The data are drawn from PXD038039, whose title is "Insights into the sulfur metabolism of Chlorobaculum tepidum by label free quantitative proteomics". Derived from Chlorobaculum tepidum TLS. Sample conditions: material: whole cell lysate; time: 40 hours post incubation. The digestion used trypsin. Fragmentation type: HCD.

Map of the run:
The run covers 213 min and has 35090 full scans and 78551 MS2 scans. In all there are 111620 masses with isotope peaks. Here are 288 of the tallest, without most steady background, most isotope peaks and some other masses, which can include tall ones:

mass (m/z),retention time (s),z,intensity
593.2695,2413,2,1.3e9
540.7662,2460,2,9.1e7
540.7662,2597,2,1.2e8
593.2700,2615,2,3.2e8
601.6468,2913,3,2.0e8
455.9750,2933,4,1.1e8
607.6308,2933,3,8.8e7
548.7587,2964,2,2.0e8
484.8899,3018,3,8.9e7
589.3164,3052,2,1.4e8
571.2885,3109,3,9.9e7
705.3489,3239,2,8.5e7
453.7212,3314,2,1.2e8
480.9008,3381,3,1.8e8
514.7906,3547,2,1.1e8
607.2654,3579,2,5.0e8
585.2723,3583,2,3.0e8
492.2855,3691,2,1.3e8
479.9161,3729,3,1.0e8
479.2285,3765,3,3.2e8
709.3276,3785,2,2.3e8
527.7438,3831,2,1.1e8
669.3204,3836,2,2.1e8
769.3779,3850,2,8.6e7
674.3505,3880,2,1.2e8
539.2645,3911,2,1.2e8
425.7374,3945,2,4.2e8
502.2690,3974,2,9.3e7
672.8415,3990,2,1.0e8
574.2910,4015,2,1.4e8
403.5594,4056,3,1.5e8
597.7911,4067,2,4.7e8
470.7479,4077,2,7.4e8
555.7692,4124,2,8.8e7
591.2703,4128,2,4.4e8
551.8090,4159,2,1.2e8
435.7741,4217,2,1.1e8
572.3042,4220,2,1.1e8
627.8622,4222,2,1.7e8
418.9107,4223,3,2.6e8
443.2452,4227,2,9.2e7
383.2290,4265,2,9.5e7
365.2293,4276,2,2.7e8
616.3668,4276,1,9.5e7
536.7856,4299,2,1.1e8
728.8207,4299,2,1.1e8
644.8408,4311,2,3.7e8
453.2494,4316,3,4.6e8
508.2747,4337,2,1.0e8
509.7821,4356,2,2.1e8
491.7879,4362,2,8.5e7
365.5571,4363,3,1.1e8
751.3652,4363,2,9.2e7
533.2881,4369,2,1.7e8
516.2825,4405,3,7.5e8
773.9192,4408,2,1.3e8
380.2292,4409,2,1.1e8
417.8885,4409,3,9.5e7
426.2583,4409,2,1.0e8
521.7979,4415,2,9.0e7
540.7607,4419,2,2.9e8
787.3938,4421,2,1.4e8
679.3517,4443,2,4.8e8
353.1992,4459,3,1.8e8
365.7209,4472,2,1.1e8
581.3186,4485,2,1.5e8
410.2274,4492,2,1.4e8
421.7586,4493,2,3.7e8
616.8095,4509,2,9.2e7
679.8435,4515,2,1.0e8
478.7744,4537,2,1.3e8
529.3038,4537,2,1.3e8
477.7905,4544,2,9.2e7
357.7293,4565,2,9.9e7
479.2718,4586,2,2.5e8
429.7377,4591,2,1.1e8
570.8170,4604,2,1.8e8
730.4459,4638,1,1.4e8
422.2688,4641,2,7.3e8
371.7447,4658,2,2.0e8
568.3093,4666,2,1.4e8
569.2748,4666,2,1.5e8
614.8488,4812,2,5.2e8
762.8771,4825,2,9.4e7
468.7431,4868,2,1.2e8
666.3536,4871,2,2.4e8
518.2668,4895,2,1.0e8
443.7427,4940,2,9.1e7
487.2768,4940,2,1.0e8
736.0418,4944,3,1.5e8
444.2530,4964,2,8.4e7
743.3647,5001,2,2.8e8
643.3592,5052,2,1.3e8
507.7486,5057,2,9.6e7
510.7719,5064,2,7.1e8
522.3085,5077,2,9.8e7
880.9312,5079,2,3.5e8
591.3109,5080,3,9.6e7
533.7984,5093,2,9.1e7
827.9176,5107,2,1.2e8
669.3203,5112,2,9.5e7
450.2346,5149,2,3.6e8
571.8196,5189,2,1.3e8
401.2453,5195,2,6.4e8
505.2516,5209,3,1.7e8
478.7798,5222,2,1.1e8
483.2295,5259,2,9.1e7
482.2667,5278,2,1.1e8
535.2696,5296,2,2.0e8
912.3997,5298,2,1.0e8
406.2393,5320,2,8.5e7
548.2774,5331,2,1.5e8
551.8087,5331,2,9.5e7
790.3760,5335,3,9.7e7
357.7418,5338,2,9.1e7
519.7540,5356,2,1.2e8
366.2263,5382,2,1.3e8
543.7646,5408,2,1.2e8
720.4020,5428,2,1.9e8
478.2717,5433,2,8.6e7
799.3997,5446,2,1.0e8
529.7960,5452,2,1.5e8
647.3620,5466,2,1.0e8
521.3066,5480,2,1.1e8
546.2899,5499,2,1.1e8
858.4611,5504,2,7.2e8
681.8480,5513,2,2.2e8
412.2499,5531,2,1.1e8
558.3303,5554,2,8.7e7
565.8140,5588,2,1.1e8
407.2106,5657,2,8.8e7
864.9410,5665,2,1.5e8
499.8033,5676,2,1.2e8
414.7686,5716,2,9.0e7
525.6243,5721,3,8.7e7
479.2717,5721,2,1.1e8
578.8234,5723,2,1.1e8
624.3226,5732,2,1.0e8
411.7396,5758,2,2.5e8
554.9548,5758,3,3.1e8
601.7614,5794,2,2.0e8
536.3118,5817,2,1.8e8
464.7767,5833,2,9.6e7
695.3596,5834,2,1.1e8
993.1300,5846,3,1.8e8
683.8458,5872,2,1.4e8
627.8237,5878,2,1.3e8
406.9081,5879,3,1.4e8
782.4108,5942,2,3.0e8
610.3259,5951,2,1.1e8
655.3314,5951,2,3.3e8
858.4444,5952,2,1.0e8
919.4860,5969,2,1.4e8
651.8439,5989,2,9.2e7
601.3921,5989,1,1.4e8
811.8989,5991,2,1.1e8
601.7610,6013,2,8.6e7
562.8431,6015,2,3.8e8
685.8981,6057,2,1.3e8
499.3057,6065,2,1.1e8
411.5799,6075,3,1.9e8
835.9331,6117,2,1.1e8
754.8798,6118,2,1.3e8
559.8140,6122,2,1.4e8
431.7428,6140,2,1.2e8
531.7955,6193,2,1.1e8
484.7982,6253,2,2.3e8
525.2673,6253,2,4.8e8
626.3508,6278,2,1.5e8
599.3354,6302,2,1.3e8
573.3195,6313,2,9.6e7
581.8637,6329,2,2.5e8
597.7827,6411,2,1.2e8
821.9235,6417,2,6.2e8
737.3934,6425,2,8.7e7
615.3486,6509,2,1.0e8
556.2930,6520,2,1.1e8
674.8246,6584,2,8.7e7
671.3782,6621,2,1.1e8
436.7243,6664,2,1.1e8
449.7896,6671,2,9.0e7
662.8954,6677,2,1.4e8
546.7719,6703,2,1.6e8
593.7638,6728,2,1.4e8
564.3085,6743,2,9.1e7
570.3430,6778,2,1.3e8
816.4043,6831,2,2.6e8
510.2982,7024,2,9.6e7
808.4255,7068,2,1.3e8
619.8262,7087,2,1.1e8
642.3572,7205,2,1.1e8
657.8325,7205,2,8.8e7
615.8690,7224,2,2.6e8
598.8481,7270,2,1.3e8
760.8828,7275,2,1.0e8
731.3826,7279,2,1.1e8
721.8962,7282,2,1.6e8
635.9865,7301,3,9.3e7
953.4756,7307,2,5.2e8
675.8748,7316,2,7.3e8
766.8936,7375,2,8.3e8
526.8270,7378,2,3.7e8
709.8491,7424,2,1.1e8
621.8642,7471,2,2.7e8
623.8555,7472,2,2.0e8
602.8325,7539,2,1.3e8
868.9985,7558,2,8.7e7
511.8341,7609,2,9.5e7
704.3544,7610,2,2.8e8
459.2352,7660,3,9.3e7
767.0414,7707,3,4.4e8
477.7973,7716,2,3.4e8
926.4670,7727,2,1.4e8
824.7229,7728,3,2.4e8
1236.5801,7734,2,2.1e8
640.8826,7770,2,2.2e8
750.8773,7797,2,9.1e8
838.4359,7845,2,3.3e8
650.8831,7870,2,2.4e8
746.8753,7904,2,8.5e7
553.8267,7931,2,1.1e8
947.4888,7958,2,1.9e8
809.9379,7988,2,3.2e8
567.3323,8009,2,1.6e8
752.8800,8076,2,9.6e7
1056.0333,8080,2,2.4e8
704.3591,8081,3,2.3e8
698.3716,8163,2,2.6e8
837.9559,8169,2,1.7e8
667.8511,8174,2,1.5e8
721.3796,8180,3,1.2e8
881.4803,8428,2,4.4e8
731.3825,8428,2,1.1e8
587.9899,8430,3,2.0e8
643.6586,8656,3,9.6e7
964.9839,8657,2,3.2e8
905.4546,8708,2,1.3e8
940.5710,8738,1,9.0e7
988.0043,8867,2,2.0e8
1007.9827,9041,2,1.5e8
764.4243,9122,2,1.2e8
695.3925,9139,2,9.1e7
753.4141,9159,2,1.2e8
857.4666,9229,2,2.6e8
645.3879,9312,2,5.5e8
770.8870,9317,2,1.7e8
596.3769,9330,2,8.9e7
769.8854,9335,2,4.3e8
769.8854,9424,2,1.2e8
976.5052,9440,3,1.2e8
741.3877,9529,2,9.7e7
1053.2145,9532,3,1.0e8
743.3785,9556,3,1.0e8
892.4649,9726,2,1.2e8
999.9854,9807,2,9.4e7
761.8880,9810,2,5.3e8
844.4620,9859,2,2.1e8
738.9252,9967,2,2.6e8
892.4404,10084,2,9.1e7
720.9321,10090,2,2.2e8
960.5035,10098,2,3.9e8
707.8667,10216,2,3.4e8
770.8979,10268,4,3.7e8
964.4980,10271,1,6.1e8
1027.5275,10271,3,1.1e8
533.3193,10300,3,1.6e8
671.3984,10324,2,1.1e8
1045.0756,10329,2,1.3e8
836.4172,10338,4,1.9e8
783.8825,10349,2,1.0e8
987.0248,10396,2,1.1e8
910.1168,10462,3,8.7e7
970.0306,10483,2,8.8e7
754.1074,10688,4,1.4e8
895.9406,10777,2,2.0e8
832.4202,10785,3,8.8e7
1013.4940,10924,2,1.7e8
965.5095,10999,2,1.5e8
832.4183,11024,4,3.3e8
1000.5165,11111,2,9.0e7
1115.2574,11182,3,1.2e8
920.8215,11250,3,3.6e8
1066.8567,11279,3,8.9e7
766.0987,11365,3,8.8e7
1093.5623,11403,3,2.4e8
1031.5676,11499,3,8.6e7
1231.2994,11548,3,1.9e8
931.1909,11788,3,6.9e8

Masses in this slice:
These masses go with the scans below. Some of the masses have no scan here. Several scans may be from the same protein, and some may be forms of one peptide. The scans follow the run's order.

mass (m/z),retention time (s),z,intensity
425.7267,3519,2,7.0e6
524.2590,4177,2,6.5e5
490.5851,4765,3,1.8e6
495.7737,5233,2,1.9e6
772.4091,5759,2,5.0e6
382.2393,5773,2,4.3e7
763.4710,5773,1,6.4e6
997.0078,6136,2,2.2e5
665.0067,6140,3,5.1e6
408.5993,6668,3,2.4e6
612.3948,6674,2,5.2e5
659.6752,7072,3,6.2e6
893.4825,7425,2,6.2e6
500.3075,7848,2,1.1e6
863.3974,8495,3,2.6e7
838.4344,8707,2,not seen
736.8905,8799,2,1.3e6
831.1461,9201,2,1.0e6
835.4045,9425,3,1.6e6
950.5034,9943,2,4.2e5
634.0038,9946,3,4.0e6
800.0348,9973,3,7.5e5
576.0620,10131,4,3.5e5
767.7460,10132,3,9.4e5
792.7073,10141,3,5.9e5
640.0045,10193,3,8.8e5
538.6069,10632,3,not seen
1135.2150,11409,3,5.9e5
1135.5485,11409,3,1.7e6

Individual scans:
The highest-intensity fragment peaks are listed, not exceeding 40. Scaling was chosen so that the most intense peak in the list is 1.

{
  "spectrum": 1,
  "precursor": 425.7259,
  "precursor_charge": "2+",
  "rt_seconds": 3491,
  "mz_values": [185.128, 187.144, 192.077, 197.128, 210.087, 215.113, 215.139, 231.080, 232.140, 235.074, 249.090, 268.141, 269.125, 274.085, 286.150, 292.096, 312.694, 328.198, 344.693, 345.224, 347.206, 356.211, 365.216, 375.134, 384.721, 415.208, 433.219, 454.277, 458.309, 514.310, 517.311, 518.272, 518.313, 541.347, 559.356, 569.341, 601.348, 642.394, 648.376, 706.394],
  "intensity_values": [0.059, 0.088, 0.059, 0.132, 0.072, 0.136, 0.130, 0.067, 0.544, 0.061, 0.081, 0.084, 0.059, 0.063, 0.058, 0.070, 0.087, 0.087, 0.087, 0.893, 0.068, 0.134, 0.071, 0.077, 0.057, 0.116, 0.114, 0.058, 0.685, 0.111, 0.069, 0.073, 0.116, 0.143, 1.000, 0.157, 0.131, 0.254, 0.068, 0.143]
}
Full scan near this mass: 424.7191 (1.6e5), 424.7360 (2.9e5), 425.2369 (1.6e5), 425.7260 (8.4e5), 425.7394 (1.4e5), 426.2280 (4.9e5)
Putative IDs:
1. GSM[+15.9949]TLLGR: 0.99
Peak annotations:
559.356,y5
345.224,y3
458.309,y4
232.140,y2
642.394,y6-64
541.347,y5-18
706.394,y6
215.113,y2-17
197.128,internal TL-18
215.139,internal TL
187.144,internal TL-28
344.693,y6-18^2
328.198,y3-17
249.090,internal M[+15.9949]T
375.134,b4-18
292.096,b3
231.080,internal M[+15.9949]T-18
274.085,b3-18
235.074,internal SM[+15.9949]

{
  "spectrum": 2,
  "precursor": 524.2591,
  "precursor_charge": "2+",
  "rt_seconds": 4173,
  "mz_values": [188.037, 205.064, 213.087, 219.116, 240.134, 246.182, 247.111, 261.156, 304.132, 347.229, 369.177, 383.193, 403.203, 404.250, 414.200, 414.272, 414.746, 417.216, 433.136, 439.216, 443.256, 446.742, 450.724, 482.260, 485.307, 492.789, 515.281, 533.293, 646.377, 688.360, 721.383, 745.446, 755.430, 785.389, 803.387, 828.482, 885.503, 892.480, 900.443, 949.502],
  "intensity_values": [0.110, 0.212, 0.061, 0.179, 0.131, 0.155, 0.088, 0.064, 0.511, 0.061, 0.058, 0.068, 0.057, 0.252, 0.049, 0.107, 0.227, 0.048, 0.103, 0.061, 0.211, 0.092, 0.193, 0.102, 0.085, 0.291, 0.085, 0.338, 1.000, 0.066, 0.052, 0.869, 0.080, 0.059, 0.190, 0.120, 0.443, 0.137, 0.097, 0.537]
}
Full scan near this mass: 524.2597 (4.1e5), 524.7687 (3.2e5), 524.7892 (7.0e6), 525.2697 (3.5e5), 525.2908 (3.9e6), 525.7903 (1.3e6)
Putative IDs:
1. FPDANLENK: 0.90
Peak annotations:
450.724,y8^2
803.387,y7
900.443,y8
688.360,y6
261.156,y2
Looks chimeric with: VGM[+15.9949]VLEGTVK (2+), giving y2 246.182, b3 304.132, y3 347.229, b4 403.203, y4 404.250, y5 533.293, y6 646.377, y7 745.446, y8 892.480, y9 949.502

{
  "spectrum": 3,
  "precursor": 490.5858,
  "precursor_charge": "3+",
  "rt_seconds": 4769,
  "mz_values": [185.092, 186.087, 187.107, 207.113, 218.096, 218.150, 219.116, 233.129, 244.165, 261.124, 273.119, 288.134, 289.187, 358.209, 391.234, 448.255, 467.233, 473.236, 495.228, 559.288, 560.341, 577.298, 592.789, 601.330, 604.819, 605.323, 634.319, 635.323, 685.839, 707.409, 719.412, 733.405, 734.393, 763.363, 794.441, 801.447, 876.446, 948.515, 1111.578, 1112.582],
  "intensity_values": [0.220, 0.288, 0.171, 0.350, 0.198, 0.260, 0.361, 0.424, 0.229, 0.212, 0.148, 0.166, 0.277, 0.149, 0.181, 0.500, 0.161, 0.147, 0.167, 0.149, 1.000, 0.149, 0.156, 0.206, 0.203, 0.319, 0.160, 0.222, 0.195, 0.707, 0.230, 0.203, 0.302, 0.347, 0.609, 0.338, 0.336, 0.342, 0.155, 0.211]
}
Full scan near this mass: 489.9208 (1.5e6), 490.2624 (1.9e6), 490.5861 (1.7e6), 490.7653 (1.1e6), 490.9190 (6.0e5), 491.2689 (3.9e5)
Putative IDs:
1. VSVNGHIADEPGFK: 0.99
Peak annotations:
448.255,y4
763.363,y7
876.446,y8
685.839,y13^2
187.107,b2
592.789,y11^2
559.288,y5-18
577.298,y5
Looks chimeric with: TASPYFSIKDNPK (3+), giving y2 244.165, y3 358.209, y4 473.236, y5 601.330, y7 801.447, y8 948.515, y9 1111.578

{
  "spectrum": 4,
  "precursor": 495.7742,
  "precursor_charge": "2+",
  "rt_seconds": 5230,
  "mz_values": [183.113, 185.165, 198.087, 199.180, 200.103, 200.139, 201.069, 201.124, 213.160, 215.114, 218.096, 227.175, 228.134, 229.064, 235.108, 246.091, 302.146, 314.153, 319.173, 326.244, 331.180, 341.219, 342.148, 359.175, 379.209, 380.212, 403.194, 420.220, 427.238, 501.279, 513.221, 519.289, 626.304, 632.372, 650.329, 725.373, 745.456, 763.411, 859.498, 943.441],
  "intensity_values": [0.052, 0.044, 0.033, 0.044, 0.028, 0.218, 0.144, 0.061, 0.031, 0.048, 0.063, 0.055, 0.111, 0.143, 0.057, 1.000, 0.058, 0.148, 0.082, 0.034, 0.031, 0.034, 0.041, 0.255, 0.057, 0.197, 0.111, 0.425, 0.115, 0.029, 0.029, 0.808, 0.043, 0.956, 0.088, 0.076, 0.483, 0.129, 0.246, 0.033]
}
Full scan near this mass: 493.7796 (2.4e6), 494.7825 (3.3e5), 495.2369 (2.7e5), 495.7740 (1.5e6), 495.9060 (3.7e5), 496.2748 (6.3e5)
Putative IDs:
1. MNILVTGSR: 0.99
Peak annotations:
246.091,b2
632.372,y6
519.289,y5
745.456,y7
420.220,y4
359.175,b3
859.498,y8
200.139,internal NI-28
229.064,b2-17
228.134,internal NI
403.194,y4-17
319.173,y3
218.096,a2
201.124,internal VT
302.146,y3-17
227.175,internal IL
183.113,internal VT-18
199.180,internal IL-28
185.165,internal LV-28
342.148,b3-17
326.244,internal ILV
341.219,internal NIL
213.160,internal LV
331.180,a3
501.279,y5-18

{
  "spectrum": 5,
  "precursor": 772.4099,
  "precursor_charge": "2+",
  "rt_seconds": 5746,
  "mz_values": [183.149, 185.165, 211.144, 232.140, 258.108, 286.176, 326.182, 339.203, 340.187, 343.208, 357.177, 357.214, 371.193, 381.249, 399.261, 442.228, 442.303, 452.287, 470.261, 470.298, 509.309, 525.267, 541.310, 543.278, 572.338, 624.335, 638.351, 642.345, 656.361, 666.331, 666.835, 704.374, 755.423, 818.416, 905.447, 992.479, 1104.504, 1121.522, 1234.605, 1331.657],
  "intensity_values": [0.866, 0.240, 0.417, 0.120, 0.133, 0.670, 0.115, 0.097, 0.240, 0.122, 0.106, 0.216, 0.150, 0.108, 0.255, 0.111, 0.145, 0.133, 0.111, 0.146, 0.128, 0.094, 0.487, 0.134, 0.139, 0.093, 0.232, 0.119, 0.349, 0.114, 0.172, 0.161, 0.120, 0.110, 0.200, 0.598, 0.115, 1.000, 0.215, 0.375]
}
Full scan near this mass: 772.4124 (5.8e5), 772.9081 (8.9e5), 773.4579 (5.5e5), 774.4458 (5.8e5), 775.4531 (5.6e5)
Putative IDs:
1. VLPIESSNYPTPAR: 0.99
Peak annotations:
1121.522,y10
183.149,internal LP-28
992.479,y9
541.310,y5
211.144,internal LP
1331.657,y12
185.165,a2
340.187,internal PIE
1234.605,y11
905.447,y8
666.835,y12^2 isotope
704.374,y6
343.208,y3
1104.504,y10-17
326.182,y3-17
666.331,y12^2
818.416,y7

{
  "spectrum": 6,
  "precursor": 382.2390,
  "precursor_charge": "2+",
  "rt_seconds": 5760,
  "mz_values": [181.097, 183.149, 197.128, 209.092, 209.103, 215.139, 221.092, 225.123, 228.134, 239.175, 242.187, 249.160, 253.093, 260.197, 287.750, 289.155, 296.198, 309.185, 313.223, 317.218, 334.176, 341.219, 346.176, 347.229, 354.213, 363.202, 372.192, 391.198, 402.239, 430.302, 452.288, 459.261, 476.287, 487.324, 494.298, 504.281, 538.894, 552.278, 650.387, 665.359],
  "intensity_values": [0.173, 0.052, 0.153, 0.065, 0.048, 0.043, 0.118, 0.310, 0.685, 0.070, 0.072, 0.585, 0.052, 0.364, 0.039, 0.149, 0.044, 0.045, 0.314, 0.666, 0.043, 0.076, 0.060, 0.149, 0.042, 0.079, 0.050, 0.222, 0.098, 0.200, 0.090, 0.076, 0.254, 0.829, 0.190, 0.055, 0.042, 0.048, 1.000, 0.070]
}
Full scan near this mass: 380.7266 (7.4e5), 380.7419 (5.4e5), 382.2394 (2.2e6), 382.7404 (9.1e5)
Putative IDs:
1. IYGLGLK: 0.99
Peak annotations:
650.387,y6
487.324,y5
228.134,internal GLG
317.218,y3
249.160,a2
260.197,y2
476.287,a5
391.198,internal YGLG
430.302,y4
221.092,internal YG
341.219,internal GLGL
242.187,y2-18
504.281,b5
334.176,b3

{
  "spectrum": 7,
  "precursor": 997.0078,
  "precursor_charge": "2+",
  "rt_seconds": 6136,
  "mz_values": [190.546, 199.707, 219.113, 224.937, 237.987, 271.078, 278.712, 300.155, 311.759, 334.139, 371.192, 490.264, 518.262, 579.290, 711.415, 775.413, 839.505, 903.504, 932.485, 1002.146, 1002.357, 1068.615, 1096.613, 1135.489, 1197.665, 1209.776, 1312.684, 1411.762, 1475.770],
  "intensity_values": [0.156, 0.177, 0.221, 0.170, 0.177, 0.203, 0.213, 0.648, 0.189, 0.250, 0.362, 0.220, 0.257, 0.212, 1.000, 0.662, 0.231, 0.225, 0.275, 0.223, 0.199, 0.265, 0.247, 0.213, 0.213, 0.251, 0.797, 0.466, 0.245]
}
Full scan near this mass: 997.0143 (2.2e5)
Putative IDs:
1. ALDAFVDETQKPVTGM[+15.9949]VR: 0.90
Peak annotations:
711.415,y7-64
1312.684,y12-64
775.413,y7
300.155,b3
1411.762,y13-64
371.192,b4
1068.615,y10-64
518.262,b5
334.139,internal DAF
839.505,y8-64
903.504,y8
490.264,a5
1197.665,y11-64
579.290,y5

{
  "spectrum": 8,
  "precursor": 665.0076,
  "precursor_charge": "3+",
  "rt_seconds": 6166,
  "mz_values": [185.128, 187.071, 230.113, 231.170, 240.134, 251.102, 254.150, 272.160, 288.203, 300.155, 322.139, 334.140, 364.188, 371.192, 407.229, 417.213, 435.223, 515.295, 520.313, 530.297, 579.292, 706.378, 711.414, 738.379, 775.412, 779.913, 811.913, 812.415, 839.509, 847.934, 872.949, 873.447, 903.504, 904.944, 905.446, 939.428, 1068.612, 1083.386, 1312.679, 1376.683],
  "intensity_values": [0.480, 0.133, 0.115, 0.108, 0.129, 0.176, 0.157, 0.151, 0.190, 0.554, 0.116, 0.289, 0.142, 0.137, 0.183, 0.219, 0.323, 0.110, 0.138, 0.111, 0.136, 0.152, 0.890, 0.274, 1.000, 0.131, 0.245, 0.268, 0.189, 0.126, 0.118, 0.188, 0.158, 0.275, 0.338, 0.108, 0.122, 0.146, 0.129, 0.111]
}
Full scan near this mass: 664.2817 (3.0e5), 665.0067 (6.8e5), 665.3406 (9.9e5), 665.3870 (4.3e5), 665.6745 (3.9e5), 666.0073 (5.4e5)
Same neutral mass as scan 7, in a different charge state. Shared peaks include scan 7's b3, b4, y5, y7 and y8.
Putative IDs:
1. ALDAFVDETQKPVTGM[+15.9949]VR: 0.90
Peak annotations:
775.412,y7
711.414,y7-64
300.155,b3
185.128,b2
905.446,y16^2 isotope
334.140,internal DAF
904.944,y16^2
738.379,y13^2
812.415,y14^2 isotope
811.913,y14^2
839.509,y8-64
873.447,y16-64^2 isotope
903.504,y8
706.378,y13-64^2
272.160,a3
371.192,b4
579.292,y5
779.913,y14-64^2
1312.679,y12-64
1068.612,y10-64
872.949,y16-64^2
1376.683,y12
515.295,y5-64

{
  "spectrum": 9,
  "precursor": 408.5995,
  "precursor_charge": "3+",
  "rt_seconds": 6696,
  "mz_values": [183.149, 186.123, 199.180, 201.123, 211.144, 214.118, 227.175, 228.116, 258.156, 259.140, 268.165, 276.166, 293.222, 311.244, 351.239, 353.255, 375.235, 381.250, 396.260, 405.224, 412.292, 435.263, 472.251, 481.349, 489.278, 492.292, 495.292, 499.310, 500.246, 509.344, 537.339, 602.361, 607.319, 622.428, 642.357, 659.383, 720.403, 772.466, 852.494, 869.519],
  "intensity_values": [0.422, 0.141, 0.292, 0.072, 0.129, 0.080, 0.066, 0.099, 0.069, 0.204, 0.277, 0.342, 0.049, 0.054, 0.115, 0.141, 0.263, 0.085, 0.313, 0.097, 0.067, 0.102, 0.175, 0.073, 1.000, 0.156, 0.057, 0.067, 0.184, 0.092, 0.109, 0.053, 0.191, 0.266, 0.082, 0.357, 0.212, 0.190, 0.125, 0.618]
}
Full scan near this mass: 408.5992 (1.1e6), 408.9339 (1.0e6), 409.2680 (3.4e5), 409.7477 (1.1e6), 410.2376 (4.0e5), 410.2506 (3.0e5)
Putative IDs:
1. LLKPLGINVTR: 0.99
Peak annotations:
489.278,y4
869.519,y8
183.149,internal PL-28
659.383,y6
276.166,y2
396.260,internal KPLG
199.180,a2
268.165,internal PLG
622.428,b6
375.235,y3
259.140,y2-17
772.466,y7
472.251,y4-17
186.123,internal NV-28
211.144,internal PL
852.494,y8-17
435.263,y8^2
381.250,internal PLGI
642.357,y6-17
214.118,internal NV
201.123,internal VT
258.156,y2-18
499.310,y9^2
227.175,b2
495.292,internal PLGIN
602.361,y5

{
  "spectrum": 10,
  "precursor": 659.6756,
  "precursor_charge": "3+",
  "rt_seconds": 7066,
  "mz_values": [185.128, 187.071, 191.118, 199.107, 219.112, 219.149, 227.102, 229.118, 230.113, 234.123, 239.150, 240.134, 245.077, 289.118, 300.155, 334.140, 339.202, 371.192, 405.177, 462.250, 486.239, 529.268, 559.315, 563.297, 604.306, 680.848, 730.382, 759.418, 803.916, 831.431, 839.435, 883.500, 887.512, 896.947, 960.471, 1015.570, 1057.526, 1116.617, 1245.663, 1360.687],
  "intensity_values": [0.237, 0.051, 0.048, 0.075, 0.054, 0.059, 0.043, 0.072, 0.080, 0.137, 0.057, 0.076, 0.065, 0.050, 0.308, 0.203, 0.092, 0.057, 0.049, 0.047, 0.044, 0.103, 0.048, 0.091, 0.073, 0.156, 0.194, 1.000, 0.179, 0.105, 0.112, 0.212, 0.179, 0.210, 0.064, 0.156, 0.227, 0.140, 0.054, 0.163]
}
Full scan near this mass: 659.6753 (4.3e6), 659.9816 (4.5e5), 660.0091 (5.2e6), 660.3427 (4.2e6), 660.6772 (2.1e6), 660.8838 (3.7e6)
Against scan 8, this peptide measures about 16.00 Da lighter. The peaks in common include that scan's b2, b3 and b4. Shifted by that mass, divided by the ion's charge: scan 8's y5 to 563.297, y7 to 759.418, y8 to 887.512, y12 to 1360.687, y13^2 to 730.382.
Putative IDs:
1. ALDAFVDETQKPVTGMVR: 0.99
Peak annotations:
759.418,y7
300.155,b3
185.128,b2
896.947,y16^2
334.140,internal DAF
730.382,y13^2
887.512,y8
803.916,y14^2
1360.687,y12
1015.570,y9
680.848,y12^2
1116.617,y10
839.435,y15^2
563.297,y5
230.113,internal TQ
229.118,internal LD
245.077,internal DE
371.192,b4
1245.663,y11
219.112,internal AF
187.071,internal DA
191.118,internal AF-28
462.250,y4
486.239,internal PVTGM

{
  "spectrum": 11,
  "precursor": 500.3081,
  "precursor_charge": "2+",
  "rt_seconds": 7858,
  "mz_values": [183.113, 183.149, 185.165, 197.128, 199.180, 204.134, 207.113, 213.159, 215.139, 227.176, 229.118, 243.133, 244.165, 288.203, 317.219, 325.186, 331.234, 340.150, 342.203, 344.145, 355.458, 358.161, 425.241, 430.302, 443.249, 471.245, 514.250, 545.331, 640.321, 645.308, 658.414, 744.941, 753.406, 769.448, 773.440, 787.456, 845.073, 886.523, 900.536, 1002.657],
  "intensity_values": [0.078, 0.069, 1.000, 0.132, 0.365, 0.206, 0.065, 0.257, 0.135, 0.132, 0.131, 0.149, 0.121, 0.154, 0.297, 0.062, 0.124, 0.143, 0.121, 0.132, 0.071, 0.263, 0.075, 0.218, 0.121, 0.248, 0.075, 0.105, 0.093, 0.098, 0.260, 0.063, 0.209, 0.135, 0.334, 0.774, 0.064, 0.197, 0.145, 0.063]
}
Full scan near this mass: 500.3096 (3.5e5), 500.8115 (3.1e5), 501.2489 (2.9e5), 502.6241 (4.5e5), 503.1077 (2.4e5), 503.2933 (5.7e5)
Putative IDs:
1. VIEIDLLGK: 0.99
Peak annotations:
185.165,a2
787.456,y7
199.180,internal LL-28
317.219,y3
358.161,internal EID
658.414,y6
213.159,b2
471.245,internal IEID
430.302,y4
204.134,y2
243.133,internal IE
900.536,y8
340.150,internal EID-18
215.139,internal IE-28
769.448,y7-18
227.176,internal LL
229.118,internal ID
342.203,b3
545.331,y5

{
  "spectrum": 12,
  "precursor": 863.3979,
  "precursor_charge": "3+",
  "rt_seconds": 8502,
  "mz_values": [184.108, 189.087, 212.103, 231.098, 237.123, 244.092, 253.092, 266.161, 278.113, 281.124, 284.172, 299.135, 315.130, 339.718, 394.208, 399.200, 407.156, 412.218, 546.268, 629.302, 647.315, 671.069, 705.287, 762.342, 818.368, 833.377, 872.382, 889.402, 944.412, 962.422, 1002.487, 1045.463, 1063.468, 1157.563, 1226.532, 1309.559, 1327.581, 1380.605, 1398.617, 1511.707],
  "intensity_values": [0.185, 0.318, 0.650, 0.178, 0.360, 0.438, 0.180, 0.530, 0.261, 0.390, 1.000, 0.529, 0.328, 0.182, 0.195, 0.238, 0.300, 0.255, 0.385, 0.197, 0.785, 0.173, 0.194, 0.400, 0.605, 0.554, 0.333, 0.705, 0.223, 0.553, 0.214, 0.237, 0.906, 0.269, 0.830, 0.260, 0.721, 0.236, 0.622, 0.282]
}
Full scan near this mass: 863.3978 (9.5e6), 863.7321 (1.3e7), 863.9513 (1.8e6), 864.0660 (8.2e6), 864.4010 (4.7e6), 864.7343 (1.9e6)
Putative IDs:
1. TSPNSLYNEALATYTEADTFDHK: 0.99
Peak annotations:
284.172,y2
1063.468,y9
1226.532,y10
647.315,y5
1327.581,y11
212.103,internal PN
1398.617,y12
833.377,y7
962.422,y8
266.161,y2-18
299.135,internal SPN
244.092,internal NE
762.342,y6
281.124,internal SPN-18
546.268,y4
315.130,internal NEA
189.087,b2
407.156,internal YNE
1511.707,y13
278.113,internal YN
1309.559,y11-18
412.218,internal PNSL
399.200,y3
1045.463,y9-18
1380.605,y12-18
944.412,y8-18
629.302,y5-18
184.108,internal PN-28
253.092,internal DH
231.098,internal TE

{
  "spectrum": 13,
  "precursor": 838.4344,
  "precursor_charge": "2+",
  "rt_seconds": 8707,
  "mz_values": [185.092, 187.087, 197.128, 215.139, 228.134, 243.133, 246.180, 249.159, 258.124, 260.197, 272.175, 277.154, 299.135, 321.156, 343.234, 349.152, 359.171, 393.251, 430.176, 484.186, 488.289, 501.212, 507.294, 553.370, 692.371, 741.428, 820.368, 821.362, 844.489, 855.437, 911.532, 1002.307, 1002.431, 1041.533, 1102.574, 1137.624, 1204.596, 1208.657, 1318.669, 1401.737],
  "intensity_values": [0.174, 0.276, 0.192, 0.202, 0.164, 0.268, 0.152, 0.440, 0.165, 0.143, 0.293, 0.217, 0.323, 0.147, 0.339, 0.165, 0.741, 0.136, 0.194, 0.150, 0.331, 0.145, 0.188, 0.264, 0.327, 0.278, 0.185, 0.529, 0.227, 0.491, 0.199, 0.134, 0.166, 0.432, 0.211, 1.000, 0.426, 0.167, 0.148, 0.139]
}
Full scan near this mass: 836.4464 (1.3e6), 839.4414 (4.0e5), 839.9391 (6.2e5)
Putative IDs:
1. TAWLYSVYGQNFVK: 0.90
Peak annotations:
359.171,b3
855.437,y7
1041.533,y9
1204.596,y10
692.371,y6
507.294,y4
349.152,internal YGQ
246.180,y2
393.251,y3

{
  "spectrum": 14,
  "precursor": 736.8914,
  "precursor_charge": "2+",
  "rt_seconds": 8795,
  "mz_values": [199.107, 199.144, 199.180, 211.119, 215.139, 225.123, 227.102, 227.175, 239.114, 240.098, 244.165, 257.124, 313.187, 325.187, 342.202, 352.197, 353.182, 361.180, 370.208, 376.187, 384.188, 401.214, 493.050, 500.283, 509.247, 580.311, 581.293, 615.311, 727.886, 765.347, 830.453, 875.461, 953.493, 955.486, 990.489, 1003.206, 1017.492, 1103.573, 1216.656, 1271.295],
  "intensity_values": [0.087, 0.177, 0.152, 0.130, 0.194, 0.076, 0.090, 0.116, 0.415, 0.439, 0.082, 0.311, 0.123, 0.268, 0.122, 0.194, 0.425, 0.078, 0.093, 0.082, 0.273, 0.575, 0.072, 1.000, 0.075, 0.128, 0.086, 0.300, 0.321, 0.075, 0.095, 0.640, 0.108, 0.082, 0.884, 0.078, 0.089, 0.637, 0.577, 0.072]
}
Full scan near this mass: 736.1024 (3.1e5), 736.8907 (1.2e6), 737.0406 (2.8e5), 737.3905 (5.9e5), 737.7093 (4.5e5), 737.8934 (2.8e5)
Putative IDs:
1. QQILDFIDVPER: 0.99
Peak annotations:
500.283,y4
990.489,y8
875.461,y7
1103.573,y9
1216.656,y10
401.214,y3
240.098,b2-17
353.182,b3-17
239.114,b2-18
727.886,precursor-18^2
257.124,b2
615.311,y5
384.188,y3-17
352.197,b3-18
199.180,internal IL-28
580.311,b5-18
342.202,internal ILD
227.175,internal IL
370.208,b3
227.102,internal PE
199.107,internal PE-28
581.293,b5-17
376.187,internal LDF
955.486,b8-18

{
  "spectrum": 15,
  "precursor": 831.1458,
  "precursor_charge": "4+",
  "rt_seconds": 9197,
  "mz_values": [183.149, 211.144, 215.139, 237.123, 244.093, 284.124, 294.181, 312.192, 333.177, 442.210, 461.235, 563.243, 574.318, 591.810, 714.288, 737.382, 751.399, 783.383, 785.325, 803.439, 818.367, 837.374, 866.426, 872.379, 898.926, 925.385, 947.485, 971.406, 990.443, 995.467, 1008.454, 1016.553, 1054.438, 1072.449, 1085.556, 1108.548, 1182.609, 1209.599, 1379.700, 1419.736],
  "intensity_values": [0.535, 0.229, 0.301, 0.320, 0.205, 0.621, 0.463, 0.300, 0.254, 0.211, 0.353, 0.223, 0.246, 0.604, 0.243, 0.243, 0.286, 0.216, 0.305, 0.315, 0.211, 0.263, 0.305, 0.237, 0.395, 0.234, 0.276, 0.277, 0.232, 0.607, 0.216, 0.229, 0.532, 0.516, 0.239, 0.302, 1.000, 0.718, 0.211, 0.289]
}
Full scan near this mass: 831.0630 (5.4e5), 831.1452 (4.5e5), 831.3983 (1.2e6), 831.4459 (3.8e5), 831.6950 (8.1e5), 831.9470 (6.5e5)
Putative IDs:
1. TSPNSLYNEALATYTEADTFDHKSAEGFIK via the M+1 peak: 0.55
Peak annotations:
751.399,y7
1016.553,y9
783.383,y14^2
1379.700,y12

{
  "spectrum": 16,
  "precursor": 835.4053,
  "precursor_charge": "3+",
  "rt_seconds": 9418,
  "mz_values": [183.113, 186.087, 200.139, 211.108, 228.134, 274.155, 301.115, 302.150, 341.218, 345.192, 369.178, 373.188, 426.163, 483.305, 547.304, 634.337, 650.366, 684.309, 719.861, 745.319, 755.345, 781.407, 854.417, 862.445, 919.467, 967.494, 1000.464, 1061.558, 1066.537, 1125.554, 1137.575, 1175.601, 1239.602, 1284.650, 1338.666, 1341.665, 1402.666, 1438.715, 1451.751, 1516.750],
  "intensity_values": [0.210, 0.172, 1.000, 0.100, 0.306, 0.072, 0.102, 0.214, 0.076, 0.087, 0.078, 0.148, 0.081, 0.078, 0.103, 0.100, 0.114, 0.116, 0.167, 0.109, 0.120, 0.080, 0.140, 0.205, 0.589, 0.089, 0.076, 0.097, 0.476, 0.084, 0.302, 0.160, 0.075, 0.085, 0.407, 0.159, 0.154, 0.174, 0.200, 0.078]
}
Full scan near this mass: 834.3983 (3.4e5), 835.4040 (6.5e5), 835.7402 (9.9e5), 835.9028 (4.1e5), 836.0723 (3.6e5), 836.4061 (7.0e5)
Putative IDs:
1. NIGQDYANLIYNGTWFSPM[+15.9949]RK: 0.90
Peak annotations:
200.139,a2
1338.666,y11-64
228.134,b2
1451.751,y12-64
1175.601,y10-64
1402.666,y11
745.319,b7-17
547.304,y4
301.115,internal GQD
211.108,b2-17
634.337,y5
1061.558,y9-64
967.494,y7
1125.554,y9
781.407,y6
483.305,y4-64
341.218,internal NLI
1239.602,y10
274.155,y4^2

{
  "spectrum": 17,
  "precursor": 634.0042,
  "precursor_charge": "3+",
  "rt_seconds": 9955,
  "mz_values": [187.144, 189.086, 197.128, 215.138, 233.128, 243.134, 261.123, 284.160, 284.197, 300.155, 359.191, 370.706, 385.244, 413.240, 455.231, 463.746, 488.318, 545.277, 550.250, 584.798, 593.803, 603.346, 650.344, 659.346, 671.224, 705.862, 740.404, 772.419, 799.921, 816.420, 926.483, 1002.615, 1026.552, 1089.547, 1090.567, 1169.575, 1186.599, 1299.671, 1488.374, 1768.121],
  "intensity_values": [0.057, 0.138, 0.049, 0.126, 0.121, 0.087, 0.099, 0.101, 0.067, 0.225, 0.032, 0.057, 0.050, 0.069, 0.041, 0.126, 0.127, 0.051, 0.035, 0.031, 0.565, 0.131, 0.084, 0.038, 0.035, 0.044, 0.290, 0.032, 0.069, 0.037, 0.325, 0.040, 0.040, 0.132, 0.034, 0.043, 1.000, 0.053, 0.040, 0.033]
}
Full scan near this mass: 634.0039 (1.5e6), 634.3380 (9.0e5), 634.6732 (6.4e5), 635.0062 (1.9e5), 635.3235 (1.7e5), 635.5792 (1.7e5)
Putative IDs:
1. STLGLEIPYWHDSLLR: 0.99
Peak annotations:
1186.599,y9
593.803,y9^2
926.483,y7
740.404,y6
300.155,internal GLE
189.086,b2
1089.547,y8
603.346,y5
488.318,y4
463.746,y7^2
215.138,internal TL
233.128,internal PY-28
284.160,b3-18
261.123,internal PY
243.134,internal LE
650.344,y10^2
799.921,y13^2
413.240,internal LGLE
284.197,internal LGL
370.706,y6^2
187.144,internal TL-28
545.277,y8^2
385.244,internal TLGL
197.128,internal TL-18
705.862,y11-18^2
1169.575,y9-17
455.231,y7-17^2
359.191,b4
584.798,y9-18^2

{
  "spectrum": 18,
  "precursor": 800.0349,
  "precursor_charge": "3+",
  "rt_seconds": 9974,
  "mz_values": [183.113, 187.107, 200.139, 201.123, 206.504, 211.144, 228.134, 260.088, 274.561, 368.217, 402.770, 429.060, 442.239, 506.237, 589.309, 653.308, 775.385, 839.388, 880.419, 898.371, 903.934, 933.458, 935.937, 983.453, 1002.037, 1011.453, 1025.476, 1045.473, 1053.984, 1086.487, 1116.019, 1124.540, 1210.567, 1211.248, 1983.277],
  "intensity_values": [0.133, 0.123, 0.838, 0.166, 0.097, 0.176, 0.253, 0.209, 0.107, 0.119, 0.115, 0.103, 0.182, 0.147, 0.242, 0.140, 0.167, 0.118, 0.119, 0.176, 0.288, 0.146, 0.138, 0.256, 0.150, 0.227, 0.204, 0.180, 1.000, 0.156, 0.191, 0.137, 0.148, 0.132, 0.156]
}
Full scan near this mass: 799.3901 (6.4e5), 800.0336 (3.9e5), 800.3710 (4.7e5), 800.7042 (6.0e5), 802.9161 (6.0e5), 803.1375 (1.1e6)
Putative IDs:
1. NIGQDYANLIYNGTWFSPM[+15.9949]R with a sodium ion in place of a proton (+21.982 Da) (unlocalised): 0.40
Peak annotations:
200.139,a2
983.453,a9
228.134,b2
589.309,y5-64
1011.453,b9
442.239,y4-64
898.371,b8
775.385,y6-64
1210.567,y10-64
506.237,y4
933.458,y8-64
653.308,y5
1124.540,b10
839.388,y6

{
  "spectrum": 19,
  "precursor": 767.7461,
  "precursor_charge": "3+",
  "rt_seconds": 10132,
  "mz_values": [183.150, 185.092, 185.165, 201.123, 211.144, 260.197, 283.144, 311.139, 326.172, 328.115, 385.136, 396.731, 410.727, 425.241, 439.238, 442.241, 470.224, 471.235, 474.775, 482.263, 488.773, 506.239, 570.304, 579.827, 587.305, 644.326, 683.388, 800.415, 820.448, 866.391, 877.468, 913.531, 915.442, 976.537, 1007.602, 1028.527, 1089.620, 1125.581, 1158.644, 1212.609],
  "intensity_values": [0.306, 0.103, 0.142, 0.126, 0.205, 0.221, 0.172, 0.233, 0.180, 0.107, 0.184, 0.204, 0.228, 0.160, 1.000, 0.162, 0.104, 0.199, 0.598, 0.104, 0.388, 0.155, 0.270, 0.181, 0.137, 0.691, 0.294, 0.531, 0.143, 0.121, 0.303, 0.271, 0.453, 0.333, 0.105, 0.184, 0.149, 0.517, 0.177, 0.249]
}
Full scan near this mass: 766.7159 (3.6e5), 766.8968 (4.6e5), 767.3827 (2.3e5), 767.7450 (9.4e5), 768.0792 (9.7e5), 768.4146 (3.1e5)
Putative IDs:
1. GLYHVLHGVISPLDGVGPDDIK: 0.99
Peak annotations:
439.238,b8^2
644.326,y6
800.415,y8
1125.581,y11
915.442,y9
488.773,b9^2
976.537,b9
183.150,internal PL-28
877.468,b8
683.388,b6
570.304,b5
1212.609,y12
410.727,b7^2
260.197,y2
211.144,internal PL
471.235,b4
1028.527,y10
385.136,internal GPDD
579.827,b11-18^2
326.172,internal PLD
1158.644,b11-18
1089.620,b10
820.448,b7
587.305,y5
201.123,internal IS
328.115,internal PDD
482.263,internal PLDGV
185.092,internal SP

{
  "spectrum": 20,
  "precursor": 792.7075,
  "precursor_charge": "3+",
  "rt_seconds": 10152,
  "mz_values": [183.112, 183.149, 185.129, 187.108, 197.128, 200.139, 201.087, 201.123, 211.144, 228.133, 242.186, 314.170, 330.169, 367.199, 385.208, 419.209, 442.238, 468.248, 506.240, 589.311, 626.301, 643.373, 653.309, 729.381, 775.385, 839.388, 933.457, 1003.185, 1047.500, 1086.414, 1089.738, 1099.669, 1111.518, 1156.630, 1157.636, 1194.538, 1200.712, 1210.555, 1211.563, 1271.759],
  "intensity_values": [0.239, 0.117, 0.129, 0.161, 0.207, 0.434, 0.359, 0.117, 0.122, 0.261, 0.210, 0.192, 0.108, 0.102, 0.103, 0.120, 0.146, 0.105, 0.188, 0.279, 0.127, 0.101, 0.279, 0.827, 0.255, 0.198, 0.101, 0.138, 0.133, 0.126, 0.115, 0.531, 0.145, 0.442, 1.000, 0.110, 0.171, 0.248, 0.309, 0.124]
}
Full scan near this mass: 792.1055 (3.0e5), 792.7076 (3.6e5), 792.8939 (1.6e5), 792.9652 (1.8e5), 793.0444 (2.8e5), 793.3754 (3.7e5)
Relative to scan 16, the neutral mass is about 128.09 Da lighter. Shared peaks include scan 16's b2. Moved by the same mass: that scan's y4 to 419.209 (y3 here), y5 to 506.240 (y4 here), y6 to 653.309 (y5 here), y7 to 839.388 (y6 here).
Putative IDs:
1. NIGQDYANLIYNGTWFSPM[+15.9949]R: 0.90
Peak annotations:
200.139,a2
589.311,y5-64
653.309,y5
228.133,b2
775.385,y6-64
839.388,y6
506.240,y4
1047.500,y9-64
419.209,y3
933.457,y8-64

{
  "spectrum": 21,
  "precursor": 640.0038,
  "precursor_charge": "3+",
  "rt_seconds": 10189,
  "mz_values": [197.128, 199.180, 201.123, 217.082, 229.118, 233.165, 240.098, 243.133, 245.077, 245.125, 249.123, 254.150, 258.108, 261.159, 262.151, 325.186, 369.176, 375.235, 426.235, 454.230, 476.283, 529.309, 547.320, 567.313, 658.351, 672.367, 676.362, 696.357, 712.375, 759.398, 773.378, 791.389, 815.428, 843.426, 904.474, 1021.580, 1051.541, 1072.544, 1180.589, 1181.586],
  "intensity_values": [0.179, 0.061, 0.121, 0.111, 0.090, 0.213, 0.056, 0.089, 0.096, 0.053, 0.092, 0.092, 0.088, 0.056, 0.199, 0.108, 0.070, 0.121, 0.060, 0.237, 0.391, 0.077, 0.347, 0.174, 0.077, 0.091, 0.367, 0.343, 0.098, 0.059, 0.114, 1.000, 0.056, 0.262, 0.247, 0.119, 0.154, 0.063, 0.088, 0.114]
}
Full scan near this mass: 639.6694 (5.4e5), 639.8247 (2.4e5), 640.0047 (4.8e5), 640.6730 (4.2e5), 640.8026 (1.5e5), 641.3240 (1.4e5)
Putative IDs:
1. GIPVGAELEFIDEATLSR via the M+1 peak: 0.99
Peak annotations:
791.389,y7
476.283,y4
676.362,y6
547.320,y5
904.474,y8
454.230,internal PVGAE
233.165,internal FI-28
262.151,y2
197.128,internal PV
567.313,internal PVGAEL
1051.541,y9
375.235,y3
201.123,internal LS
1181.586,y10 isotope
773.378,y7-18
217.082,internal DE-28
325.186,internal PVGA
245.077,internal DE
254.150,internal PVG
229.118,internal ID
243.133,internal EL
258.108,internal GAE
1180.589,y10
529.309,y5-18
658.351,y6-18
261.159,internal FI
240.098,internal GAE-18
245.125,y2-17

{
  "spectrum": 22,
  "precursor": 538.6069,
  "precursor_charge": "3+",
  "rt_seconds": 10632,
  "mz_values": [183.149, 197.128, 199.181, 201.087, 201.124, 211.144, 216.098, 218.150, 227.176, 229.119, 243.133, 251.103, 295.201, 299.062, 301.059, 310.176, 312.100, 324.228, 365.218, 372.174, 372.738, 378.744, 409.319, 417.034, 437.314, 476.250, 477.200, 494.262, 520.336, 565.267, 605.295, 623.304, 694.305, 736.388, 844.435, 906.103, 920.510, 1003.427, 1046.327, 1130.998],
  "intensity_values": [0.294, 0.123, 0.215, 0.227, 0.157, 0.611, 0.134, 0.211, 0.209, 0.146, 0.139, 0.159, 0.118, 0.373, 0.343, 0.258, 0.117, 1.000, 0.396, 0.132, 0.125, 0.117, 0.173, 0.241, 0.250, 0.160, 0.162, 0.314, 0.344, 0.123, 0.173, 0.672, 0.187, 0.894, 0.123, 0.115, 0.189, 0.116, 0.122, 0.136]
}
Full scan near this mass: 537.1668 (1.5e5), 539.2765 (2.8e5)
Putative IDs:
1. YSSGAVEALIEEFAK: 0.99
Peak annotations:
736.388,y6
623.304,y5
365.218,y3
494.262,y4
218.150,y2
920.510,y8
694.305,b7
605.295,y5-18
477.200,internal EEFA
476.250,y4-18
251.103,b2
201.124,y2-17
216.098,internal SGA
372.174,internal IEE
565.267,b6

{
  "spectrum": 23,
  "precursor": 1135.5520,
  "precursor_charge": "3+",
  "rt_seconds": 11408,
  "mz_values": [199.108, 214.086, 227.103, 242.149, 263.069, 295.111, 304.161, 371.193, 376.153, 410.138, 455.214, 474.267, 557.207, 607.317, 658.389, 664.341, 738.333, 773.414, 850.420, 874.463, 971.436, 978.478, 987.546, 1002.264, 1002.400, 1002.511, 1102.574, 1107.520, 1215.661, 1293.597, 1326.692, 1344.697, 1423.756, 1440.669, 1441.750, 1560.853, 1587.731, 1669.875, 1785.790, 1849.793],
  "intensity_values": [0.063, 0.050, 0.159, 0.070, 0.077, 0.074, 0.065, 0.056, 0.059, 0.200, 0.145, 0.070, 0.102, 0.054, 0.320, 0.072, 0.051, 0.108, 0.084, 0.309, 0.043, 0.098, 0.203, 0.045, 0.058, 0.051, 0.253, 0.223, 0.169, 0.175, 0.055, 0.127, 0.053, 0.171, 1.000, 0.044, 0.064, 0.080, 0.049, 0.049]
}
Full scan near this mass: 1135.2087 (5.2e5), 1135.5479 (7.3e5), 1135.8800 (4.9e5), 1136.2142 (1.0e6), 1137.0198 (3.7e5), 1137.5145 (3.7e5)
Putative IDs:
1. LQEVHGWQEWFFM[+15.9949]DLPELDITDALAVER via the M+1 peak: 0.99
Peak annotations:
1441.750,y13
658.389,y6
874.463,y8
1102.574,y10
1107.520,b9
987.546,y9
410.138,internal FM[+15.9949]D
1293.597,b10
1440.669,b11
1215.661,y11
227.103,internal PE
455.214,internal DLPE
1344.697,y12
773.414,y7
557.207,internal FFM[+15.9949]D
978.478,b8
850.420,b7
1669.875,y15
263.069,internal M[+15.9949]D
295.111,internal FM[+15.9949]
664.341,b6
474.267,y4
242.149,b2
304.161,y2
1587.731,b12
199.108,internal PE-28
376.153,internal M[+15.9949]DL
371.193,b3
1326.692,y12-18
607.317,b5
1785.790,b14-64
1849.793,b14

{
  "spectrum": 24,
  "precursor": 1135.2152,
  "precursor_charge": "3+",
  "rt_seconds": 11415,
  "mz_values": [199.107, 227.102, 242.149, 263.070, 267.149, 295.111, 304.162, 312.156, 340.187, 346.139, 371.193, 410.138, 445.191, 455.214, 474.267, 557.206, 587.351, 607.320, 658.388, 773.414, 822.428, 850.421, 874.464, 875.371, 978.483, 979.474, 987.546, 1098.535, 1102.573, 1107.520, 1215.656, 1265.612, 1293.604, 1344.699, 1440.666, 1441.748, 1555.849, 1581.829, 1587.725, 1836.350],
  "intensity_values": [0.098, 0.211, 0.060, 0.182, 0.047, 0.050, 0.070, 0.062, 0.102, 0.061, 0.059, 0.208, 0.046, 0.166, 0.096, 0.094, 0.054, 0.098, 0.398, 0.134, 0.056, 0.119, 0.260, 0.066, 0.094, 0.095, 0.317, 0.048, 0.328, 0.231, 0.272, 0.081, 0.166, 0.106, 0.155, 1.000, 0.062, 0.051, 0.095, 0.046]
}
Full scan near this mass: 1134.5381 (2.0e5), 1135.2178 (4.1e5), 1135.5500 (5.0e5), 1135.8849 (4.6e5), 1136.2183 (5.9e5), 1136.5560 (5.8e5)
Putative IDs:
1. LQEVHGWQEWFFM[+15.9949]DLPELDITDALAVER: 0.99
Peak annotations:
1441.748,y13
658.388,y6
1102.573,y10
987.546,y9
1215.656,y11
874.464,y8
1107.520,b9
227.102,internal PE
410.138,internal FM[+15.9949]D
263.070,internal M[+15.9949]D
455.214,internal DLPE
1293.604,b10
1440.666,b11
773.414,y7
850.421,b7
1344.699,y12
340.187,internal LPE
199.107,internal PE-28
607.320,b5
474.267,y4
1587.725,b12
978.483,b8
557.206,internal FFM[+15.9949]D
1265.612,a10
304.162,y2
242.149,b2
371.193,b3
822.428,a7
587.351,y5
295.111,internal FM[+15.9949]
445.191,internal DITD

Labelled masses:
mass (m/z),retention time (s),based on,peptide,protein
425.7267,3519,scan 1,GSM[+15.9949]TLLGR,argG
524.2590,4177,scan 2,FPDANLENK,cas1-2
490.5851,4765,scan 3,VSVNGHIADEPGFK,rsuA
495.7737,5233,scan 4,MNILVTGSR,rfbD
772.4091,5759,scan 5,VLPIESSNYPTPAR,rfbD
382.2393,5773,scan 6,IYGLGLK,argG
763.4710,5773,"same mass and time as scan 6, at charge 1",IYGLGLK,argG
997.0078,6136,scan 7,ALDAFVDETQKPVTGM[+15.9949]VR,argG
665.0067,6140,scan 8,ALDAFVDETQKPVTGM[+15.9949]VR,argG
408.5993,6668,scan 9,LLKPLGINVTR,recR
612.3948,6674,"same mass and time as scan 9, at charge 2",LLKPLGINVTR,recR
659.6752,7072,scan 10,ALDAFVDETQKPVTGMVR,argG
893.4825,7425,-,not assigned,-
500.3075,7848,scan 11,VIEIDLLGK,cas1-2
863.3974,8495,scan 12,TSPNSLYNEALATYTEADTFDHK,argG
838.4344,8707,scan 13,TAWLYSVYGQNFVK,rfbD
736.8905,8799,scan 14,QQILDFIDVPER,rsuA
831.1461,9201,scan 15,TSPNSLYNEALATYTEADTFDHKSAEGFIK via the M+1 peak (uncertain),"argG, if the peptide is right"
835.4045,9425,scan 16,NIGQDYANLIYNGTWFSPM[+15.9949]RK,argG
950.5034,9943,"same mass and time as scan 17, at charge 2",STLGLEIPYWHDSLLR,rfbD
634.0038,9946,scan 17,STLGLEIPYWHDSLLR,rfbD
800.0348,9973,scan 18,NIGQDYANLIYNGTWFSPM[+15.9949]R + a sodium ion in place of a proton (+21.982 Da) (site open) (only a guess),"argG, if the peptide is right"
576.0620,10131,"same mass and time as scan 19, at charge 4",GLYHVLHGVISPLDGVGPDDIK,recR
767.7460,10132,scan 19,GLYHVLHGVISPLDGVGPDDIK,recR
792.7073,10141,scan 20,NIGQDYANLIYNGTWFSPM[+15.9949]R,argG
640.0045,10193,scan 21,GIPVGAELEFIDEATLSR via the M+1 peak,recR
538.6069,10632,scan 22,YSSGAVEALIEEFAK,recR
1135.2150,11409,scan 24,LQEVHGWQEWFFM[+15.9949]DLPELDITDALAVER,rfbD
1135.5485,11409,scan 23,LQEVHGWQEWFFM[+15.9949]DLPELDITDALAVER via the M+1 peak,rfbD

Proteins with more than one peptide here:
- Scans 1, 6, 7, 8, 10, 12, 16 and 20: 6 peptides of Argininosuccinate synthase (argG, Q8KDE0). These scans cover residues 304-342, 348-378 and 386-392 of its 401 residues. Scans 15 and 18 may belong here too.
- Scans 2 and 11: 2 peptides of CRISPR-associated endonuclease Cas1 2 (cas1-2, Q8KB21). These scans cover residues 140-148 and 272-280 of its 296 residues.
- Scans 3 and 14: 2 peptides of Pseudouridine synthase (rsuA, Q8KF53). These scans cover residues 36-49 and 93-104 of its 247 residues.
- Scans 4, 5, 13, 17, 23 and 24: 5 peptides of dTDP-4-dehydrorhamnose reductase (rfbD, Q8KFL9). These scans cover residues 1-9, 19-46, 149-162, 238-251 and 265-280 of its 292 residues.
- Scans 9, 19, 21 and 22: 4 peptides of Recombination protein RecR (recR, Q8KE84). These scans cover residues 3-17, 105-126, 165-175 and 179-196 of its 204 residues.